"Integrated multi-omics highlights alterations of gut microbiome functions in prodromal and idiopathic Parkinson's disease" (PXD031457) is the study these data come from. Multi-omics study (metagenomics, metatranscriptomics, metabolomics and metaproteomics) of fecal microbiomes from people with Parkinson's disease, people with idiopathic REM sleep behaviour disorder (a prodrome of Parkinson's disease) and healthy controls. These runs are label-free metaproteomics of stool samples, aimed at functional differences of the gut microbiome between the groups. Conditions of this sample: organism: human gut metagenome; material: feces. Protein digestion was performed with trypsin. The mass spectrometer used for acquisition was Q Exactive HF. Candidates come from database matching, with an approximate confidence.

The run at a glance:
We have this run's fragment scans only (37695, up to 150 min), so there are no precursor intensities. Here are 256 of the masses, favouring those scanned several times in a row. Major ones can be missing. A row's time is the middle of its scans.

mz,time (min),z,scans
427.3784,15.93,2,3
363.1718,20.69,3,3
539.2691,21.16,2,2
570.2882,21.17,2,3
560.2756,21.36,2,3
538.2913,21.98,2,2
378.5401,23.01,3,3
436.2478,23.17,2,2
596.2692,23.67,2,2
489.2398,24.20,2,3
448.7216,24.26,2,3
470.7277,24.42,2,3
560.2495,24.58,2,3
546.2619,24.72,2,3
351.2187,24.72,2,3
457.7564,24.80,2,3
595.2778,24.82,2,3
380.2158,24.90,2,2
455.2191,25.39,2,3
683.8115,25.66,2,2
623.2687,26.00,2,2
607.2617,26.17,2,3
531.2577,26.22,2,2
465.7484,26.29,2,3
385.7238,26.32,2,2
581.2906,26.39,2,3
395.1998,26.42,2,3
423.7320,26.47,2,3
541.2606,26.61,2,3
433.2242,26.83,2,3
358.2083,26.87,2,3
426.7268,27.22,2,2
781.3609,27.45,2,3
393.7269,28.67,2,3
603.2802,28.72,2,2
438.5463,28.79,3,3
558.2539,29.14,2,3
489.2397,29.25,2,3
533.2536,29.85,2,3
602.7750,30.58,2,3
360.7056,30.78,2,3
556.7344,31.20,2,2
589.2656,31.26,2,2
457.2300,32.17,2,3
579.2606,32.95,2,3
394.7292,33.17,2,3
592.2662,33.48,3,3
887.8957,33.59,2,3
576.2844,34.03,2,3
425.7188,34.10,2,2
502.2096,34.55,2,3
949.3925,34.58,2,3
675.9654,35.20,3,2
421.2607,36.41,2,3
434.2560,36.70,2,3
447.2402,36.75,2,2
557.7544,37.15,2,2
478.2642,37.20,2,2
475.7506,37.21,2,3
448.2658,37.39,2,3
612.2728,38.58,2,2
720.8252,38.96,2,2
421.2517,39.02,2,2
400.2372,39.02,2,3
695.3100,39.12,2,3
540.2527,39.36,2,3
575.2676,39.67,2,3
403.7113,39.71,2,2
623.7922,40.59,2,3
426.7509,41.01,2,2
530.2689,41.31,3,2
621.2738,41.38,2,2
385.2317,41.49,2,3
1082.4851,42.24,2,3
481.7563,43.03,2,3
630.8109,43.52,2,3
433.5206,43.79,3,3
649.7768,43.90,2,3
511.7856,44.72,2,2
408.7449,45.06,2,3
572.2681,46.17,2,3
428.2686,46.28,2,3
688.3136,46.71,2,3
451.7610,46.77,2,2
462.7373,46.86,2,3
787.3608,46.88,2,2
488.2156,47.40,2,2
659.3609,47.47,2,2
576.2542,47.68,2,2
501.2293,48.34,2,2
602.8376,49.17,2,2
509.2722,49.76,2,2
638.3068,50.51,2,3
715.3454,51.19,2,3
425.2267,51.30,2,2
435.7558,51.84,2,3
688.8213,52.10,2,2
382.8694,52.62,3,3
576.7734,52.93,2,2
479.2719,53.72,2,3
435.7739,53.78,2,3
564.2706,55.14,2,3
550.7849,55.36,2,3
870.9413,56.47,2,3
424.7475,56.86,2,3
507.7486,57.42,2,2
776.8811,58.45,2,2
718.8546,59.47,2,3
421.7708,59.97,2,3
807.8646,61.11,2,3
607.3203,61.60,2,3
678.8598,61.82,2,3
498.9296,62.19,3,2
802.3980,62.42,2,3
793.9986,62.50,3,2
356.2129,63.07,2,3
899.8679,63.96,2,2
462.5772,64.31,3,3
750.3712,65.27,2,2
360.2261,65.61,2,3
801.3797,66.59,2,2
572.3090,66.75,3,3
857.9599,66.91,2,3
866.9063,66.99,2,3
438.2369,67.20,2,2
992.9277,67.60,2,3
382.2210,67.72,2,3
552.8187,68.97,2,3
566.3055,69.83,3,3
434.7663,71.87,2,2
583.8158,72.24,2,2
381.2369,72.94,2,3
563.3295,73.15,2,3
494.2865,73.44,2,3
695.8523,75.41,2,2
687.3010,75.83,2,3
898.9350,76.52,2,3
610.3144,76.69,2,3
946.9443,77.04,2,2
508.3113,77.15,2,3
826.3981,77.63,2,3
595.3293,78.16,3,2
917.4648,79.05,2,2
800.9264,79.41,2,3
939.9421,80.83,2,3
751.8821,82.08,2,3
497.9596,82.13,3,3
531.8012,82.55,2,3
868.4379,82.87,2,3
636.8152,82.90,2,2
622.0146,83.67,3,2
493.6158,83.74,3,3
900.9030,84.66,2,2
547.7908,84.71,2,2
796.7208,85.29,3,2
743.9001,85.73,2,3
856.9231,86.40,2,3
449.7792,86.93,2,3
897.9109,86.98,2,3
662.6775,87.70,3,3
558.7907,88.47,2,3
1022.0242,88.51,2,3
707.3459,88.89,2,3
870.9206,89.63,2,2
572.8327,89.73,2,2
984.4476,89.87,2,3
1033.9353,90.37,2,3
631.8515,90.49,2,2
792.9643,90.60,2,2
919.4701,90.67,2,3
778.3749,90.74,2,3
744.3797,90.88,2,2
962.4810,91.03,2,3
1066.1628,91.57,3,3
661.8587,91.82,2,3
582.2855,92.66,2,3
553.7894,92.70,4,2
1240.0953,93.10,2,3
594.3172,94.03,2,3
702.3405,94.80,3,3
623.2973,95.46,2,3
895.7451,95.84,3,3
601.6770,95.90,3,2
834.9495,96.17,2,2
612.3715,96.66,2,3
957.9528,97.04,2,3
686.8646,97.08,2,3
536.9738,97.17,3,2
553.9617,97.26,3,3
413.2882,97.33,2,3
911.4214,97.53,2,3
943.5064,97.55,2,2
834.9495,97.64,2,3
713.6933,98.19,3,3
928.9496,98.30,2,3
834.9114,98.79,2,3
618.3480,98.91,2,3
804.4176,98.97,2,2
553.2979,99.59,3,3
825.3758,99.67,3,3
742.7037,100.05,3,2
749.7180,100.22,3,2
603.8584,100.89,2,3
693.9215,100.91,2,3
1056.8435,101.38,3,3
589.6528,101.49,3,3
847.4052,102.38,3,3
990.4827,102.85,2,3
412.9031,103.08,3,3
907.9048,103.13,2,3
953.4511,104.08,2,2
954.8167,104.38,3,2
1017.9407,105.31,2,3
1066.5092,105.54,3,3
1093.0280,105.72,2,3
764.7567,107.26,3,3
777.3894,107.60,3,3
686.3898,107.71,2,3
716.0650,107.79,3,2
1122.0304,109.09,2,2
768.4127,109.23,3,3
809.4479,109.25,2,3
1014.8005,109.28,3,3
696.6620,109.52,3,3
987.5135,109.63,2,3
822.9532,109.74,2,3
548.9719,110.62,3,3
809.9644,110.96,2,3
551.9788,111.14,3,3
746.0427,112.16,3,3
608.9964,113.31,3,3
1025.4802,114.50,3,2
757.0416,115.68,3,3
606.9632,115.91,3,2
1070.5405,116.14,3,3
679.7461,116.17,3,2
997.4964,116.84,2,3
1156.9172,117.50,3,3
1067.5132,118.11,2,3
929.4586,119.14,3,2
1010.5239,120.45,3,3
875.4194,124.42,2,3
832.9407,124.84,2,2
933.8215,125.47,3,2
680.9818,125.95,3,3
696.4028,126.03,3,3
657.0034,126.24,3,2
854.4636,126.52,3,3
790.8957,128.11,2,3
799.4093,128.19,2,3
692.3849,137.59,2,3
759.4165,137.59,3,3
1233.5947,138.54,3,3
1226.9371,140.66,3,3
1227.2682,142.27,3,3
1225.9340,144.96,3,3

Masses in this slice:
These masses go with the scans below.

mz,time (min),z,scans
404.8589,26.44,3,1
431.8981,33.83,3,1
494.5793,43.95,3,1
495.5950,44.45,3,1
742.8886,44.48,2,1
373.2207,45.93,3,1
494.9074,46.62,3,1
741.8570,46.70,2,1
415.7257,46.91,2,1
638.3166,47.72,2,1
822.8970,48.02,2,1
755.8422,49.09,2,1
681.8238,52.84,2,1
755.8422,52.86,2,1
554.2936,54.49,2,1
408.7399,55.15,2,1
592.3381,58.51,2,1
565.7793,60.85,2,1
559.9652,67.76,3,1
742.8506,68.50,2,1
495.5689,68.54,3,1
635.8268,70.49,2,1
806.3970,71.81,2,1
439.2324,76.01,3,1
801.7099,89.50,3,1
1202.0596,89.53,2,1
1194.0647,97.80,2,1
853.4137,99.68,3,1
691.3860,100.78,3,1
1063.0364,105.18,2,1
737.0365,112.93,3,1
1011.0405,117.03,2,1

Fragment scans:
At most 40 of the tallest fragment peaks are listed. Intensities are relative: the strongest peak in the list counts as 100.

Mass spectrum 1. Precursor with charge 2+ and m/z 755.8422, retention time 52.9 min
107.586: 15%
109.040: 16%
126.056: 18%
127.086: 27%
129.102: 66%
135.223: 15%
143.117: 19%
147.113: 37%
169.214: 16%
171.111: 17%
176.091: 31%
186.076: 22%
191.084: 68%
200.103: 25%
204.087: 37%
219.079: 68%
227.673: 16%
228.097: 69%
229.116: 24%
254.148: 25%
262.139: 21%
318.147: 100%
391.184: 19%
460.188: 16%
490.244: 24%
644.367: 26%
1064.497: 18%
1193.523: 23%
Peptide call: M(+15.99)AVEETGMGVVEDK
Assignment confidence: 99%
Labelled peaks:
129.102: y1-H2O
143.117: internal-AV-CO
147.113: y1
171.111: internal-AV
191.084: a2
219.079: b2
229.116: internal-VE
254.148: b3-CH4SO
262.139: y2
318.147: b3
391.184: y3
490.244: y4
1064.497: y10
1193.523: y11

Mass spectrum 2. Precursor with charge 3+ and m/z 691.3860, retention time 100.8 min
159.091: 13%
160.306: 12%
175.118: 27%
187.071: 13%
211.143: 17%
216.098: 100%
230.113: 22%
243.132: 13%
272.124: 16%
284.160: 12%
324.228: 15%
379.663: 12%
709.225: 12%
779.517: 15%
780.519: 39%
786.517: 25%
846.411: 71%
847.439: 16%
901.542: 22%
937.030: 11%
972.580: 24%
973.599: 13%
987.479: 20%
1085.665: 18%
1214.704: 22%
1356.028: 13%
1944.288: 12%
Peptide call: TNIDATQLELADTVVAIKR as its M+1 isotope
Assignment confidence: 90%
Labelled peaks:
175.118: y1
216.098: b2
786.517: y7
901.542: y8
972.580: y9
1085.665: y10
1214.704: y11

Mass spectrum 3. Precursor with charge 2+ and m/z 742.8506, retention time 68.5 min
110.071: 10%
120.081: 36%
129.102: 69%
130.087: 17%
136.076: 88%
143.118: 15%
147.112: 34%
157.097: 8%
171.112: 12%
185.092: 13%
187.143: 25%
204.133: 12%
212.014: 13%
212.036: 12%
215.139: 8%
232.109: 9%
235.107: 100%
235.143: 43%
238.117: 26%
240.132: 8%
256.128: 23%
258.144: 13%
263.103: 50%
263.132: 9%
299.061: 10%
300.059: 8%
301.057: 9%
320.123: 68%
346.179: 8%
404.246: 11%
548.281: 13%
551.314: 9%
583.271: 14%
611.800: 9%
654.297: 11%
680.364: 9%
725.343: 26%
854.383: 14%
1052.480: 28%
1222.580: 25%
Peptide call: DFGIQEDEFKEK
Assignment confidence: 99%
Labelled peaks:
120.081: F immonium
129.102: y1-H2O
130.087: y1-NH3
143.118: internal-GI-CO
147.112: y1
171.112: internal-GI
235.107: a2
258.144: y2-H2O
263.103: b2
320.123: b3
404.246: y3
551.314: y4
611.800: y10++
680.364: y5
1052.480: y8
1222.580: y10

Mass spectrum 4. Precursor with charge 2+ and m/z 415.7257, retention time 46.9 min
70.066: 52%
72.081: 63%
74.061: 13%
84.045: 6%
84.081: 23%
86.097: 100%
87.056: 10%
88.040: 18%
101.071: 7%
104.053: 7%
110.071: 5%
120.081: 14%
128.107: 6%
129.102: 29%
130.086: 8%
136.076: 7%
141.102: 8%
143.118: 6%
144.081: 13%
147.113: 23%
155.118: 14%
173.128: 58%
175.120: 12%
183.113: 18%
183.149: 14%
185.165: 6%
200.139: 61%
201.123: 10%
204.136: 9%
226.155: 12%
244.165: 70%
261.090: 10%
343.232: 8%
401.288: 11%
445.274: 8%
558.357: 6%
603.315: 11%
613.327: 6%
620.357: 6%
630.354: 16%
Peptide call: NIMEVPK
Assignment confidence: 90%
Labelled peaks:
70.066: P immonium
72.081: V immonium
84.045: E-H2O immonium
84.081: K-NH3 immonium
86.097: L/I immonium
87.056: a1
104.053: M immonium
129.102: y1-H2O
130.086: y1-NH3
147.113: y1
200.139: a2
226.155: y2-H2O
244.165: y2
261.090: internal-ME
343.232: y3
603.315: y5

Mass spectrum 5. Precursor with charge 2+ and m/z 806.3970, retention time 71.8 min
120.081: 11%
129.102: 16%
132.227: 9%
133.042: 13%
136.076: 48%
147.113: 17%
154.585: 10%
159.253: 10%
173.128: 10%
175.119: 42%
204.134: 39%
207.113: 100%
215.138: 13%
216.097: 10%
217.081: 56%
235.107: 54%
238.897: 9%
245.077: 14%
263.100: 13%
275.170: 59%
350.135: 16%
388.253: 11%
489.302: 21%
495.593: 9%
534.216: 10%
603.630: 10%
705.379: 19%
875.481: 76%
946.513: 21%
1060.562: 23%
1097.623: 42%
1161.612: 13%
Peptide call: SFDTTNAGLTDTLAGK
Assignment confidence: 99%
Labelled peaks:
120.081: F immonium
129.102: y1-H2O
147.113: y1
204.134: y2
207.113: a2
215.138: internal-LT
216.097: internal-TN
217.081: internal-DT
235.107: b2
263.100: internal-FD
275.170: y3
350.135: b3
388.253: y4
489.302: y5
534.216: b5-H2O
705.379: y7
875.481: y9
946.513: y10
1060.562: y11
1161.612: y12

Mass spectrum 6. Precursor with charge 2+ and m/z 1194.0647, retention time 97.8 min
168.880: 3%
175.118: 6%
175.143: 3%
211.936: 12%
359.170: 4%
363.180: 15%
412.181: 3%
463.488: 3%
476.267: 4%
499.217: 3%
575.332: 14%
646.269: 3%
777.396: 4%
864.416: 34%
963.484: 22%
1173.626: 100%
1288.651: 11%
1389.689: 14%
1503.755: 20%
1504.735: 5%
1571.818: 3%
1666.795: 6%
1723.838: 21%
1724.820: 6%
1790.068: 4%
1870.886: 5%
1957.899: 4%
Peptide call: AAASESFGYNTDPIVSSDVIGMR
Assignment confidence: 99%
Labelled peaks:
175.118: y1
363.180: y3
412.181: b5-H2O
476.267: y4
499.217: b6-H2O
575.332: y5
777.396: y7
864.416: y8
963.484: y9
1173.626: y11
1288.651: y12
1389.689: y13
1503.755: y14
1666.795: y15
1723.838: y16
1870.886: y17
1957.899: y18

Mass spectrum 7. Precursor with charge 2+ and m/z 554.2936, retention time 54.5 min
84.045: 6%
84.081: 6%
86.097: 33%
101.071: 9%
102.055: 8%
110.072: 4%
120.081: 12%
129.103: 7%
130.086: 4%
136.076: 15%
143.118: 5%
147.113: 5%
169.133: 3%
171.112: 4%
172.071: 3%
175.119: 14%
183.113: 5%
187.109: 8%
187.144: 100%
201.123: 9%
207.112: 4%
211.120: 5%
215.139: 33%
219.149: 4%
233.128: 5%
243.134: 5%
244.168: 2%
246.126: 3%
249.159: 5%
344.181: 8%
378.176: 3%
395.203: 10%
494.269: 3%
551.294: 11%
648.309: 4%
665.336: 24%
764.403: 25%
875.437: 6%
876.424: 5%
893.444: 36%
Peptide call: TLEVNGVGYR
Assignment confidence: 99%
Labelled peaks:
84.045: E-H2O immonium
86.097: L/I immonium
102.055: E immonium
136.076: Y immonium
172.071: internal-NG
175.119: y1
187.144: a2
215.139: b2
243.134: internal-LE
344.181: b3
378.176: y3-NH3
395.203: y3
494.269: y4
551.294: y5
648.309: y6-NH3
665.336: y6
764.403: y7
875.437: y8-H2O
876.424: y8-NH3
893.444: y8

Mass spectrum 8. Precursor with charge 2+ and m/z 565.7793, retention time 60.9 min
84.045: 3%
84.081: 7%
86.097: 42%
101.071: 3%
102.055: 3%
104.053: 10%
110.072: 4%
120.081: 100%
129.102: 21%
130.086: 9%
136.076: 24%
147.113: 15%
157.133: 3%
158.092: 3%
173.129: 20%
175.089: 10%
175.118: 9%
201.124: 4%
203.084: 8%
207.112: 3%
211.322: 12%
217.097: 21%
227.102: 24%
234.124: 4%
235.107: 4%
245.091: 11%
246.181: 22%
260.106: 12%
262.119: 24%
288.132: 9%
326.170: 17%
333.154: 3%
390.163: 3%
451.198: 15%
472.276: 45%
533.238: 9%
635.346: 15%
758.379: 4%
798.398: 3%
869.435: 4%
Peptide call: not identified

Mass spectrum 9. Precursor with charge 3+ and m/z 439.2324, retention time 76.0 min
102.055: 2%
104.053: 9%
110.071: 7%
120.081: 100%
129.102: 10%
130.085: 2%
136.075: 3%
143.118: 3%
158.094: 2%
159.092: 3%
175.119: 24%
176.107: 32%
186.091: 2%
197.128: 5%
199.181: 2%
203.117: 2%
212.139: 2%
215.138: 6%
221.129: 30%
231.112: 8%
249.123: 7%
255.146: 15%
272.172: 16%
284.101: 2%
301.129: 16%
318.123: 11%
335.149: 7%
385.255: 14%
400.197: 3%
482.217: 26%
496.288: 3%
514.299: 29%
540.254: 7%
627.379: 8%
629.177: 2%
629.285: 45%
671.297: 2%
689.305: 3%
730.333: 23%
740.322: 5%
Peptide call: YHVGTMIEIPR
Assignment confidence: 99%
Labelled peaks:
102.055: E immonium
104.053: M immonium
110.071: H immonium
136.075: Y immonium
158.094: y1-NH3
175.119: y1
255.146: y2-NH3
272.172: y2
301.129: b2
385.255: y3
400.197: b3
496.288: y4-H2O
514.299: y4
540.254: b5-H2O
627.379: y5
671.297: b6-H2O
689.305: b6

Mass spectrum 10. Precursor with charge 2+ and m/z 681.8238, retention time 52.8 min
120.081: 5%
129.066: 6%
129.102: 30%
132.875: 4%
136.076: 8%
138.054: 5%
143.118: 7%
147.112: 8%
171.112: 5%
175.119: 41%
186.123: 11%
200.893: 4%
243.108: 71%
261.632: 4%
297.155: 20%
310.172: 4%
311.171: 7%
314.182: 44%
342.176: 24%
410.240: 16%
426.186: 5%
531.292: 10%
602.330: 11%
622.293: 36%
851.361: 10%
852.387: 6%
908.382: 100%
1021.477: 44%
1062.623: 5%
Peptide call: AGNVIGGGDFANDR
Assignment confidence: 99%
Labelled peaks:
120.081: F immonium
129.066: b2
143.118: internal-IG-CO
171.112: internal-IG
175.119: y1
243.108: b3
314.182: a4
342.176: b4
426.186: y8++
622.293: y5
851.361: y8
908.382: y9
1021.477: y10

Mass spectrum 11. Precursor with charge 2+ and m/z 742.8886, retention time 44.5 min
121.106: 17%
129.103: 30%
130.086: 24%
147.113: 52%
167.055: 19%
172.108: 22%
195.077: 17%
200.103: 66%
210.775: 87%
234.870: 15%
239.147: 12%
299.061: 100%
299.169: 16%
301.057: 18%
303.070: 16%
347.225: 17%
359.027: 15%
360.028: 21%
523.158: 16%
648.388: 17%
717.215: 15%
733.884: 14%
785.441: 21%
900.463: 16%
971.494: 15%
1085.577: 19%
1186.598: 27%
Peptide call: QAVTNADHTISSIK
Assignment confidence: 99%
Labelled peaks:
129.103: y1-H2O
130.086: y1-NH3
147.113: y1
172.108: a2
200.103: b2
299.169: b3
347.225: y3
648.388: y6
733.884: prec-H2O++
785.441: y7
900.463: y8
971.494: y9
1085.577: y10
1186.598: y11

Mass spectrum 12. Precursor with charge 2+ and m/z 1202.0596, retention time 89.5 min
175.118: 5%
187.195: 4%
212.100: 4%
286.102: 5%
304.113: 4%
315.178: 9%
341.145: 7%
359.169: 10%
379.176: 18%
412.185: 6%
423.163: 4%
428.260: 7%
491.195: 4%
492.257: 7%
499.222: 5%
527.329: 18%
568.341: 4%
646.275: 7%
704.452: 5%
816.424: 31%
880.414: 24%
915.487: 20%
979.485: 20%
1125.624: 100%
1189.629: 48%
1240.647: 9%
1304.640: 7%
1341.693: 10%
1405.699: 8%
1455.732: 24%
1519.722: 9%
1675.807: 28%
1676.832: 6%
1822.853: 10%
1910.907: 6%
Compared with scan 6, the neutral mass is about 15.99 Da heavier. The peaks in common include scan 6's y1. Moved by the same mass: that scan's y3 to 379.176, y4 to 492.257, y8 to 880.414, y9 to 979.485, y11 to 1189.629.
Peptide call: AAASESFGYNTDPIVSSDVIGM(+15.99)R
Assignment confidence: 90%
Labelled peaks:
175.118: y1
286.102: internal-SES-H2O
304.113: internal-SES
315.178: y3-CH4SO
379.176: y3
412.185: b5-H2O
428.260: y4-CH4SO
492.257: y4
499.222: b6-H2O
527.329: y5-CH4SO
646.275: b7-H2O
880.414: y8
915.487: y9-CH4SO
979.485: y9
1125.624: y11-CH4SO
1189.629: y11
1240.647: y12-CH4SO
1304.640: y12
1341.693: y13-CH4SO
1405.699: y13
1455.732: y14-CH4SO
1519.722: y14

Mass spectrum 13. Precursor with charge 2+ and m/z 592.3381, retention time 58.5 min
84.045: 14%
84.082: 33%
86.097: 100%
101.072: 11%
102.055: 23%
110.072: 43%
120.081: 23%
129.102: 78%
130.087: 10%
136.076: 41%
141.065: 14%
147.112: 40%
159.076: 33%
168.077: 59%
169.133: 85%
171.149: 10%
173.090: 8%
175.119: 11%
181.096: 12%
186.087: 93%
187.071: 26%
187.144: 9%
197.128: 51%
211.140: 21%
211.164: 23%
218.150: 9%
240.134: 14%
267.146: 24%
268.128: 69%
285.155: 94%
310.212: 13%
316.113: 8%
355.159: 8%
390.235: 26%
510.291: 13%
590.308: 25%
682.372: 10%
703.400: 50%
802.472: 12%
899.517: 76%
Peptide call: QGVPVAIDISGK
Assignment confidence: 90%
Labelled peaks:
84.045: Q-NH3 immonium
84.082: K-NH3 immonium
86.097: L/I immonium
101.072: a1
129.102: y1-H2O
130.087: y1-NH3
147.112: y1
168.077: b2-H2O
169.133: internal-VP-CO
186.087: b2
197.128: internal-VP
267.146: b3-H2O
268.128: b3-NH3
285.155: b3
703.400: y7
802.472: y8
899.517: y9

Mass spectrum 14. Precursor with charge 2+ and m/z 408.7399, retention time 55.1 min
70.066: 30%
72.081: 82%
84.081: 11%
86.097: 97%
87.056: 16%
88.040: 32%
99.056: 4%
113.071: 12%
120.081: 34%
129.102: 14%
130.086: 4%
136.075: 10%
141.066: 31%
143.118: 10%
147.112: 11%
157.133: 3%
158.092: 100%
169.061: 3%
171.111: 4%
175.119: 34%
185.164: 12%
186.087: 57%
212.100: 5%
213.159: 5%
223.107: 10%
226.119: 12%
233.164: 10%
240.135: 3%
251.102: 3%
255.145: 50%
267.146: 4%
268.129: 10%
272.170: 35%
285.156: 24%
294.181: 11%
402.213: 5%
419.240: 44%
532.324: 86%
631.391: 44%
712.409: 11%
Peptide call: NAVLFPR
Assignment confidence: 98%
Labelled peaks:
70.066: P immonium
72.081: V immonium
86.097: L/I immonium
87.056: a1
120.081: F immonium
143.118: internal-AV-CO
158.092: a2
169.061: b2-NH3
171.111: internal-AV
175.119: y1
185.164: internal-VL-CO
186.087: b2
213.159: internal-VL
255.145: y2-NH3
267.146: b3-H2O
268.129: b3-NH3
272.170: y2
285.156: b3
402.213: y3-NH3
419.240: y3
532.324: y4
631.391: y5

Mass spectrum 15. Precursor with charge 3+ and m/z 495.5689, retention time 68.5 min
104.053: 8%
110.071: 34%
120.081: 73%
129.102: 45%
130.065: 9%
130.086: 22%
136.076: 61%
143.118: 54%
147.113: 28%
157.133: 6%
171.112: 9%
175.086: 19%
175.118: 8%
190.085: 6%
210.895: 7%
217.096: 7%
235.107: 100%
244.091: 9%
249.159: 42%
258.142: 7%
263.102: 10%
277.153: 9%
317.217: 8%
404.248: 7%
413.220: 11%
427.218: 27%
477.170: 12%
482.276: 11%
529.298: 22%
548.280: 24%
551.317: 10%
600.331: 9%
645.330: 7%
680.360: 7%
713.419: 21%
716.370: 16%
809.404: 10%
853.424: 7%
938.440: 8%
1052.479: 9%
The same neutral mass as scan 3, at another charge and at about the same time. Recurring here: scan 3's b2, y1, y3, y4, y5 and y8.
Peptide call: DFGIQEDEFKEK
Assignment confidence: 99%
Labelled peaks:
120.081: F immonium
129.102: y1-H2O
130.086: y1-NH3
147.113: y1
235.107: a2
258.142: y2-H2O
263.102: b2
404.248: y3
551.317: y4
680.360: y5
1052.479: y8

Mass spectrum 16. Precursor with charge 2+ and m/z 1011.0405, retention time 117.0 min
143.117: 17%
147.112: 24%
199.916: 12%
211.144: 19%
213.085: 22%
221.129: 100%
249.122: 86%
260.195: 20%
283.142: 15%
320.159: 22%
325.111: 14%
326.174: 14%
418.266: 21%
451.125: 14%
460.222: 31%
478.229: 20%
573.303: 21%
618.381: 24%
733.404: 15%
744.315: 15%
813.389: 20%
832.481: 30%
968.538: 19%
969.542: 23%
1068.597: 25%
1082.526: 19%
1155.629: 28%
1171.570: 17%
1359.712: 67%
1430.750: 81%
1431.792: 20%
Peptide call: TFATGIAGFSHVVDSISAIK
Assignment confidence: 99%
Labelled peaks:
147.112: y1
221.129: a2
249.122: b2
260.195: y2
320.159: b3
418.266: y4
460.222: b5-H2O
478.229: b5
573.303: b6-H2O
618.381: y6
733.404: y7
832.481: y8
1068.597: y10
1155.629: y11
1171.570: b12-H2O
1359.712: y13
1430.750: y14

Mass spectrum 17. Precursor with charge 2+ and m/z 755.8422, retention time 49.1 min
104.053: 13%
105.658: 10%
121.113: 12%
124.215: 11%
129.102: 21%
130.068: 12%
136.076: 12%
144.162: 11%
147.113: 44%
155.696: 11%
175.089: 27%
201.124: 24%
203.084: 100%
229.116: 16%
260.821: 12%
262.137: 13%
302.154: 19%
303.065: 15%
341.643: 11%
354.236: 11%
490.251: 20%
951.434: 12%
Same precursor as scan 1, but 4 min earlier. A modification may sit on another residue here, which would move the fragments between the two sites. Recurring here: scan 1's y1, y2 and y4.
Peptide call: MAVEETGM(+15.99)GVVEDK
Assignment confidence: 90%
Labelled peaks:
104.053: M immonium
129.102: y1-H2O
147.113: y1
175.089: a2
201.124: internal-VE-CO
203.084: b2
229.116: internal-VE
262.137: y2
302.154: b3
490.251: y4
951.434: y9

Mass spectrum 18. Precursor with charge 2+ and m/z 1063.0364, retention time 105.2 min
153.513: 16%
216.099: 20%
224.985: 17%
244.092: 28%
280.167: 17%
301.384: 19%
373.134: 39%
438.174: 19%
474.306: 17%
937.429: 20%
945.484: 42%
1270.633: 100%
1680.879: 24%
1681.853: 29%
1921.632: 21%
Peptide call: NEEAPVTLGAAVAYEGLYTR as its M+1 isotope
Assignment confidence: 60%
Labelled peaks:
216.099: a2
244.092: b2
373.134: b3
1270.633: y12
1680.879: y16

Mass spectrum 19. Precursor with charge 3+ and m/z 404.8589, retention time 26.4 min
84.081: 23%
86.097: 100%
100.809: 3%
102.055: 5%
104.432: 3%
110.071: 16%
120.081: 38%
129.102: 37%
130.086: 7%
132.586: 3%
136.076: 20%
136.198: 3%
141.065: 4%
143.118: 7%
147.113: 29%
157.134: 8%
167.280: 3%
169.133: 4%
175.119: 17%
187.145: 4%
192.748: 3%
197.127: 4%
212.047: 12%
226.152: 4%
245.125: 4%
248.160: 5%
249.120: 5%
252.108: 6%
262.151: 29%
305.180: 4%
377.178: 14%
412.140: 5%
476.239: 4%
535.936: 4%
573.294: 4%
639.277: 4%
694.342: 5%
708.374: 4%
Peptide call: NHC(+57.02)INPVDSR as its M+1 isotope
Assignment confidence: 99%
Labelled peaks:
86.097: L/I immonium
110.071: H immonium
169.133: internal-PV-CO
175.119: y1
197.127: internal-PV
245.125: y2-NH3
252.108: b2
262.151: y2
377.178: y3
412.140: b3
476.239: y4
573.294: y5
639.277: b5

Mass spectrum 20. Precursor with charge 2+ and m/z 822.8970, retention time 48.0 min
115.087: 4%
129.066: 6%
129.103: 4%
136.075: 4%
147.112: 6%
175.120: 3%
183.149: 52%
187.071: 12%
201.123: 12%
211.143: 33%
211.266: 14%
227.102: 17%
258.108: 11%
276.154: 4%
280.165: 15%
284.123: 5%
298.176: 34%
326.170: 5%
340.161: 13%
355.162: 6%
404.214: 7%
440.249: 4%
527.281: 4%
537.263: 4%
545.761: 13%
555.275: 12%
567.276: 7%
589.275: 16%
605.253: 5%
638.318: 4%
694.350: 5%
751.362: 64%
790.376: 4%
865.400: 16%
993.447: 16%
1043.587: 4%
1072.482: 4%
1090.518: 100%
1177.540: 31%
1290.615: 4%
Peptide call: AGEPLSPGANPSYGAEK
Assignment confidence: 99%
Labelled peaks:
129.066: b2
129.103: y1-H2O
136.075: Y immonium
147.112: y1
183.149: internal-PL-CO
187.071: internal-GE
201.123: internal-LS
211.143: internal-PL
227.102: internal-EP
258.108: b3
276.154: y2
280.165: internal-PLS-H2O
284.123: internal-GEP
298.176: internal-PLS
340.161: internal-PGAN
355.162: b4
404.214: y4
527.281: a6
537.263: b6-H2O
545.761: y11++
555.275: b6
567.276: y5
589.275: y12++
605.253: internal-PSYGAE
694.350: y14++
751.362: y7
865.400: y8
993.447: y10
1090.518: y11
1177.540: y12
1290.615: y13

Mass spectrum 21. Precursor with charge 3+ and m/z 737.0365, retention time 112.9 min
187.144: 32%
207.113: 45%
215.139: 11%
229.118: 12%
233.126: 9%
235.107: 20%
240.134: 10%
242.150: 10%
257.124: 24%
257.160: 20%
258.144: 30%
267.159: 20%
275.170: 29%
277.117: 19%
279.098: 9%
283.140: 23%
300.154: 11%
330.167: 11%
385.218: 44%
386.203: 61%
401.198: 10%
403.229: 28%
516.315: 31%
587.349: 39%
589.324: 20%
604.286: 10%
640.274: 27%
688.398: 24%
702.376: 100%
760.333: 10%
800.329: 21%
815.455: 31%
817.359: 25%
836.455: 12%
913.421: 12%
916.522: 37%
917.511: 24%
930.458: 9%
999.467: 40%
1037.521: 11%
Peptide call: YPANWQGLSFETLDAIQQK
Assignment confidence: 98%
Labelled peaks:
187.144: internal-TL-CO
207.113: internal-SF-CO
215.139: internal-TL
229.118: internal-LD
233.126: a2
235.107: internal-SF
242.150: internal-IQ
257.124: internal-QQ
257.160: y2-H2O
258.144: y2-NH3
275.170: y2
277.117: internal-FE
283.140: internal-PAN
300.154: internal-LDA
330.167: internal-TLD
385.218: y3-H2O
386.203: y3-NH3
403.229: y3
516.315: y4
587.349: y5
702.376: y6
760.333: b6
800.329: b7-NH3
815.455: y7
817.359: b7
913.421: b8-NH3
916.522: y8
930.458: b8
999.467: b9-H2O

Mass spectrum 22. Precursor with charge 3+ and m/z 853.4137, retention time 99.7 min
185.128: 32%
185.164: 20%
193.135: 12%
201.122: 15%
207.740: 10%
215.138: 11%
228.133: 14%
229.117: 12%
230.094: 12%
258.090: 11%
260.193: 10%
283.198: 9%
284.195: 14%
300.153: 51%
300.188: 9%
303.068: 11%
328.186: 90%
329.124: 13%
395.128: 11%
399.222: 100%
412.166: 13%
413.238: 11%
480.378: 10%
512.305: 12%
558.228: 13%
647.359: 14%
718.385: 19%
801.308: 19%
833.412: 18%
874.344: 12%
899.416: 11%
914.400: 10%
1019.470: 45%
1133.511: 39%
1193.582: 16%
Peptide call: VDIALPC(+57.02)ATQNELNGEDAC(+57.02)NLIK
Assignment confidence: 90%
Labelled peaks:
185.128: internal-IA
201.122: internal-DI-CO
228.133: internal-LN
229.117: internal-DI
230.094: internal-PC(+57.02)-CO
258.090: internal-PC(+57.02)
260.193: y2
300.153: internal-DIA
300.188: a3
328.186: b3
329.124: internal-PC(+57.02)A
399.222: b4
413.238: internal-DIAL
512.305: b5
558.228: internal-PC(+57.02)ATQ
647.359: y5
718.385: y6
833.412: y7
1019.470: y9
1133.511: y10

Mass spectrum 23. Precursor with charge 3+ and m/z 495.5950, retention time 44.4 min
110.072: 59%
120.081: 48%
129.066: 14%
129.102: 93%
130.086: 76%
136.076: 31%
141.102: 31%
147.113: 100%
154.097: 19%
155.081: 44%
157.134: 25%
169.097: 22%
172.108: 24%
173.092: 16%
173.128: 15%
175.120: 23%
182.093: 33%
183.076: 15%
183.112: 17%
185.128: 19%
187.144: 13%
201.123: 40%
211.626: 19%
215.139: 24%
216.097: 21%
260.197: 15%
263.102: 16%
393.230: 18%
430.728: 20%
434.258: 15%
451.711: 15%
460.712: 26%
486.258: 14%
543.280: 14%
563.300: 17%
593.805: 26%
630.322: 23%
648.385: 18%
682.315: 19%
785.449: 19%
Same neutral mass as scan 11, in a different charge state and at about the same time. Shared peaks include scan 11's y1, y6 and y7.
Peptide call: QAVTNADHTISSIK
Assignment confidence: 99%
Labelled peaks:
110.072: H immonium
129.102: y1-H2O
130.086: y1-NH3
147.113: y1
172.108: a2
173.128: internal-VT-CO
182.093: b2-H2O
183.076: b2-NH3
183.112: internal-VT-H2O
187.144: internal-TI-CO
201.123: internal-VT
215.139: internal-TI
216.097: internal-TN
260.197: y2
393.230: y7++
434.258: y4
460.712: b9-H2O++
486.258: y9++
543.280: y10++
593.805: y11++
648.385: y6
682.315: b7-H2O
785.449: y7

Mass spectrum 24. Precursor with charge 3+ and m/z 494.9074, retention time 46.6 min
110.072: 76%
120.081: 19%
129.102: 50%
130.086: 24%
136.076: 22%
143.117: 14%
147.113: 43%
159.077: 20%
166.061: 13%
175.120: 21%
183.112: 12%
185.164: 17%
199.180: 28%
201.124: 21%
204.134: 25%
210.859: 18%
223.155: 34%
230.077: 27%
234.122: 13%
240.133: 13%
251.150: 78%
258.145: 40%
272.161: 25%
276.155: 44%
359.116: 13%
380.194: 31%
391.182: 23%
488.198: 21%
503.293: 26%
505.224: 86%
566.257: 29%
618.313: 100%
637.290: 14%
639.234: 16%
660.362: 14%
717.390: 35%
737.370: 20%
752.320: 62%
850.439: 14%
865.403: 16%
Peptide call: LHEGEADLINN(+0.98)EK
Assignment confidence: 99%
Labelled peaks:
110.072: H immonium
129.102: y1-H2O
130.086: y1-NH3
147.113: y1
223.155: a2
230.077: internal-NN(+0.98)
251.150: b2
258.145: y2-H2O
276.155: y2
359.116: internal-NN(+0.98)E
380.194: b3
391.182: y3
488.198: y4-NH3
505.224: y4
566.257: b5
618.313: y5
637.290: b6
752.320: b7
865.403: b8

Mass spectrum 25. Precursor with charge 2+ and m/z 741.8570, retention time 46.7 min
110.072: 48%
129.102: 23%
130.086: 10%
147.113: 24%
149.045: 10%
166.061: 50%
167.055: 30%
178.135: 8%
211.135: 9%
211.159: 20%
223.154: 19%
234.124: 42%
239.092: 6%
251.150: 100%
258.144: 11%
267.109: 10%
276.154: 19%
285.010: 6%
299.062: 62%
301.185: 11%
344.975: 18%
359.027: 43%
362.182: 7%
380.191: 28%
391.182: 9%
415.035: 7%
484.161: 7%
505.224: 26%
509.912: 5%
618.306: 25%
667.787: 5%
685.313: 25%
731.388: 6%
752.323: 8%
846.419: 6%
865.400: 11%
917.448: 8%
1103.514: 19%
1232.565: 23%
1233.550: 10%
The same neutral mass as scan 24, in a different charge state and at about the same time. Recurring here: scan 24's b3, b7, b8, y1, y2, y3, y4 and y5.
Peptide call: LHEGEADLINN(+0.98)EK
Assignment confidence: 98%
Labelled peaks:
110.072: H immonium
129.102: y1-H2O
130.086: y1-NH3
147.113: y1
223.154: a2
251.150: b2
258.144: y2-H2O
267.109: internal-HE
276.154: y2
362.182: b3-H2O
380.191: b3
391.182: y3
505.224: y4
618.306: y5
685.313: y12++
731.388: y6
752.323: b7
846.419: y7
865.400: b8
917.448: y8
1103.514: y10
1232.565: y11

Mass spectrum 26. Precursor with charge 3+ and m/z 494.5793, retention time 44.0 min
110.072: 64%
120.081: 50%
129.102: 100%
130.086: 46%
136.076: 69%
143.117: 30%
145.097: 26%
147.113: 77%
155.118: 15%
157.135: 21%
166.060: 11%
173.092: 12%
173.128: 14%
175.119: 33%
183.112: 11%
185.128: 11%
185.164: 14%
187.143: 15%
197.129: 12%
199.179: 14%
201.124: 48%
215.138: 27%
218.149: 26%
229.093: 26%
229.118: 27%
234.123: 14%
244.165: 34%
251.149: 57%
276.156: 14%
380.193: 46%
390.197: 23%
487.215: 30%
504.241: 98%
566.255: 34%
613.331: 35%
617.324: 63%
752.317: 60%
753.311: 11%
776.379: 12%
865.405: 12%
Compared with scan 25, the neutral mass is about 0.98 Da lighter. The peaks in common include that scan's b2, b3, b7, b8, y1 and y2. Shifted by that mass: scan 25's y3 to 390.197, y4 to 504.241, y5 to 617.324.
Peptide call: LHEGEADLINNEK
Assignment confidence: 99%
Labelled peaks:
110.072: H immonium
129.102: y1-H2O
130.086: y1-NH3
147.113: y1
201.124: internal-DL-CO
229.093: internal-NN
229.118: internal-DL
251.149: b2
276.156: y2
380.193: b3
390.197: y3
487.215: y4-NH3
504.241: y4
566.255: b5
617.324: y5
752.317: b7
865.405: b8

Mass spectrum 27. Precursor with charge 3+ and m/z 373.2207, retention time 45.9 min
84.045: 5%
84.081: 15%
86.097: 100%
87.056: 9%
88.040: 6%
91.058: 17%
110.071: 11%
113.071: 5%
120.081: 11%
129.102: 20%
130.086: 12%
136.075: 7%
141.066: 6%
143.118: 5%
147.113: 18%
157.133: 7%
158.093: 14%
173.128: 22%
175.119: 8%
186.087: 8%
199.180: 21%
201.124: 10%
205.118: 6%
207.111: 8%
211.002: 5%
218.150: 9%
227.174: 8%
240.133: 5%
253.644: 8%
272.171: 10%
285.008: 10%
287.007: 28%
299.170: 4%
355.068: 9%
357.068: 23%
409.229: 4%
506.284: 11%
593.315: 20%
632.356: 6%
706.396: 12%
Peptide call: NAIIISPHPR
Assignment confidence: 99%
Labelled peaks:
86.097: L/I immonium
87.056: a1
110.071: H immonium
158.093: a2
173.128: internal-IS-CO
175.119: y1
186.087: b2
199.180: internal-II-CO
201.124: internal-IS
205.118: y3++
227.174: internal-II
253.644: y4++
272.171: y2
299.170: b3
409.229: y3
506.284: y4
593.315: y5
706.396: y6

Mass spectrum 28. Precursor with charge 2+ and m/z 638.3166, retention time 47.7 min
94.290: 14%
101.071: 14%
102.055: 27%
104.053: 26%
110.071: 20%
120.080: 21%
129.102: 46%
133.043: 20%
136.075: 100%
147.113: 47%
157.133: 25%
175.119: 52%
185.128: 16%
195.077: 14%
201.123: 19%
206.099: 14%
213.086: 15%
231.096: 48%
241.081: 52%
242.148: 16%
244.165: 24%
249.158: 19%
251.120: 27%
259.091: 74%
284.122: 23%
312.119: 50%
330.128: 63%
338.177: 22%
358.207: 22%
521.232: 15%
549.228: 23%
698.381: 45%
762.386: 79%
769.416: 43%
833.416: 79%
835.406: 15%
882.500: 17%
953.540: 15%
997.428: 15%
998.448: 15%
Peptide call: EEALASGLM(+15.99)NPK
Assignment confidence: 99%
Labelled peaks:
102.055: a1
104.053: M immonium
129.102: y1-H2O
147.113: y1
157.133: internal-AL-CO
185.128: internal-AL
231.096: a2
241.081: b2-H2O
244.165: y2
259.091: b2
312.119: b3-H2O
330.128: b3
338.177: y6++
358.207: y3
698.381: y7-CH4SO
762.386: y7
769.416: y8-CH4SO
833.416: y8
882.500: y9-CH4SO
953.540: y10-CH4SO

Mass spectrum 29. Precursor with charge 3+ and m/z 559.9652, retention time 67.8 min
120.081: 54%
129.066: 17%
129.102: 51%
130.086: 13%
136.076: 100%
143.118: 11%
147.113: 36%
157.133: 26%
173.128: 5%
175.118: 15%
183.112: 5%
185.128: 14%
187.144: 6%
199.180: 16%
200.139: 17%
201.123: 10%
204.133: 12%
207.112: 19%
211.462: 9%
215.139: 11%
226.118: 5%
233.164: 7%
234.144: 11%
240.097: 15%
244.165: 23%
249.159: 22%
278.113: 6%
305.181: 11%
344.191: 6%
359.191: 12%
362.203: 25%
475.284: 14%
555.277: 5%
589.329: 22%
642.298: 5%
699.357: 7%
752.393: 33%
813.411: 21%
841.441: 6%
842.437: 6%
Peptide call: LADKDGVNIYNLGTGK
Assignment confidence: 99%
Labelled peaks:
129.102: y1-H2O
130.086: y1-NH3
136.076: Y immonium
147.113: y1
157.133: a2
185.128: b2
204.133: y2
278.113: internal-YN
305.181: y3
344.191: y4-H2O
362.203: y4
475.284: y5
589.329: y6
699.357: b7
752.393: y7
813.411: b8

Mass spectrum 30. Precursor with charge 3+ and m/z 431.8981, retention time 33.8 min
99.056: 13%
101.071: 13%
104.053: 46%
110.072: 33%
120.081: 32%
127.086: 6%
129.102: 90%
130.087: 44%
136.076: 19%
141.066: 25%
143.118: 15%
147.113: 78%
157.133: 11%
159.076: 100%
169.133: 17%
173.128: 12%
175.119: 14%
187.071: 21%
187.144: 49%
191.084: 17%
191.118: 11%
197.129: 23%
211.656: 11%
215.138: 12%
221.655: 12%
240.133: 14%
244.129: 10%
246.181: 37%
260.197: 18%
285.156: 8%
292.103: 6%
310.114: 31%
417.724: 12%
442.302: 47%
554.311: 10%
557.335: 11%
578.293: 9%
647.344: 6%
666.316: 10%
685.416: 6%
Peptide call: DAGDHIKDPVVK
Assignment confidence: 99%
Labelled peaks:
110.072: H immonium
129.102: y1-H2O
130.087: y1-NH3
147.113: y1
159.076: a2
169.133: internal-PV-CO
173.128: y3++
187.071: b2
197.129: internal-PV
221.655: y4++
244.129: internal-KD
246.181: y2
310.114: internal-GDH
442.302: y4
554.311: y10++
647.344: prec++

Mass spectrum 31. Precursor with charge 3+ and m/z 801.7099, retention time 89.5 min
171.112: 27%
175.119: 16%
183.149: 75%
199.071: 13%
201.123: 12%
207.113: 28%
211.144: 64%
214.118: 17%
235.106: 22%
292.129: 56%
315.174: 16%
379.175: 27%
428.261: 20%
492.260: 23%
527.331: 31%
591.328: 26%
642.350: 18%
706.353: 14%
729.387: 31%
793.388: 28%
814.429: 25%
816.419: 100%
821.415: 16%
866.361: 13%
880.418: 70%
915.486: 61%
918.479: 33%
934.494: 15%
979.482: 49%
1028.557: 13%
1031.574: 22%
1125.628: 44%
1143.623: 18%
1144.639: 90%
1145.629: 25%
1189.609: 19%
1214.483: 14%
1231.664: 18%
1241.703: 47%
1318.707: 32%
Same neutral mass as scan 12, at another charge and at about the same time. Recurring here: scan 12's y1, y3, y4, y8, y9 and y11.
Peptide call: AAASESFGYNTDPIVSSDVIGM(+15.99)R
Assignment confidence: 90%
Labelled peaks:
175.119: y1
214.118: b3
292.129: internal-SFG
315.174: y3-CH4SO
379.175: y3
428.261: y4-CH4SO
492.260: y4
527.331: y5-CH4SO
591.328: y5
706.353: y6
729.387: y7-CH4SO
793.388: y7
816.419: y8-CH4SO
866.361: b9-H2O
880.418: y8
915.486: y9-CH4SO
979.482: y9
1125.628: y11-CH4SO
1189.609: y11
1214.483: b12

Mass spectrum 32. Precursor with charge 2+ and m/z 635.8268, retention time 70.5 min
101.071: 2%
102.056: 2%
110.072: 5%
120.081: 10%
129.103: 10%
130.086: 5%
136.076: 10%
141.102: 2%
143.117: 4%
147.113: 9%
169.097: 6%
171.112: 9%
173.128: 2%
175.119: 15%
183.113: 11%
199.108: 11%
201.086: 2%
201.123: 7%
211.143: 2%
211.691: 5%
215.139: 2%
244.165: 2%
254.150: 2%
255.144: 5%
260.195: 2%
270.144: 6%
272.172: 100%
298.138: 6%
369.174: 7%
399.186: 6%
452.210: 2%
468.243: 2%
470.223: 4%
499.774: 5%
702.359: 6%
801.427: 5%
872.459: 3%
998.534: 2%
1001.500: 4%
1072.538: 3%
Peptide call: TPAEAVAMIDPR
Assignment confidence: 99%
Labelled peaks:
102.056: E immonium
141.102: internal-PA-CO
169.097: internal-PA
171.112: a2
175.119: y1
199.108: b2
201.086: internal-AE
255.144: y2-NH3
270.144: b3
272.172: y2
298.138: internal-PAE
369.174: internal-PAEA
399.186: b4
452.210: b5-H2O
468.243: internal-PAEAV
470.223: b5
702.359: y6
801.427: y7
872.459: y8
1001.500: y9
1072.538: y10

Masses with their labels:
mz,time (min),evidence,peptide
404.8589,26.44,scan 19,NHC(+57.02)INPVDSR as its M+1 isotope
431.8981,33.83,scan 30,DAGDHIKDPVVK
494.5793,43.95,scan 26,LHEGEADLINNEK
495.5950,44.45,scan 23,QAVTNADHTISSIK
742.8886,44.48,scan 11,QAVTNADHTISSIK
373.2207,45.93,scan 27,NAIIISPHPR
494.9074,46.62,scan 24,LHEGEADLINN(+0.98)EK
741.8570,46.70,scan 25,LHEGEADLINN(+0.98)EK
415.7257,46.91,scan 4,NIMEVPK
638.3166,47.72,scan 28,EEALASGLM(+15.99)NPK
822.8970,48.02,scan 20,AGEPLSPGANPSYGAEK
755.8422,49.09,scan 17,MAVEETGM(+15.99)GVVEDK
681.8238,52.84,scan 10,AGNVIGGGDFANDR
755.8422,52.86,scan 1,M(+15.99)AVEETGMGVVEDK
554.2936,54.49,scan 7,TLEVNGVGYR
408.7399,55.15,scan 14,NAVLFPR
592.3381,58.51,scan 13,QGVPVAIDISGK
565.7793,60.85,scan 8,unknown
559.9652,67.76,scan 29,LADKDGVNIYNLGTGK
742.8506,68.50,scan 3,DFGIQEDEFKEK
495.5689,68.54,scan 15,DFGIQEDEFKEK
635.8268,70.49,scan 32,TPAEAVAMIDPR
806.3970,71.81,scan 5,SFDTTNAGLTDTLAGK
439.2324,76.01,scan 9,YHVGTMIEIPR
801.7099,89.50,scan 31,AAASESFGYNTDPIVSSDVIGM(+15.99)R
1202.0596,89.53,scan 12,AAASESFGYNTDPIVSSDVIGM(+15.99)R
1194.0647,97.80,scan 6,AAASESFGYNTDPIVSSDVIGMR
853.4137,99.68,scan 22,VDIALPC(+57.02)ATQNELNGEDAC(+57.02)NLIK
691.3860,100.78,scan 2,TNIDATQLELADTVVAIKR as its M+1 isotope
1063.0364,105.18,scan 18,NEEAPVTLGAAVAYEGLYTR as its M+1 isotope (uncertain)
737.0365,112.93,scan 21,YPANWQGLSFETLDAIQQK
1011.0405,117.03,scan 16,TFATGIAGFSHVVDSISAIK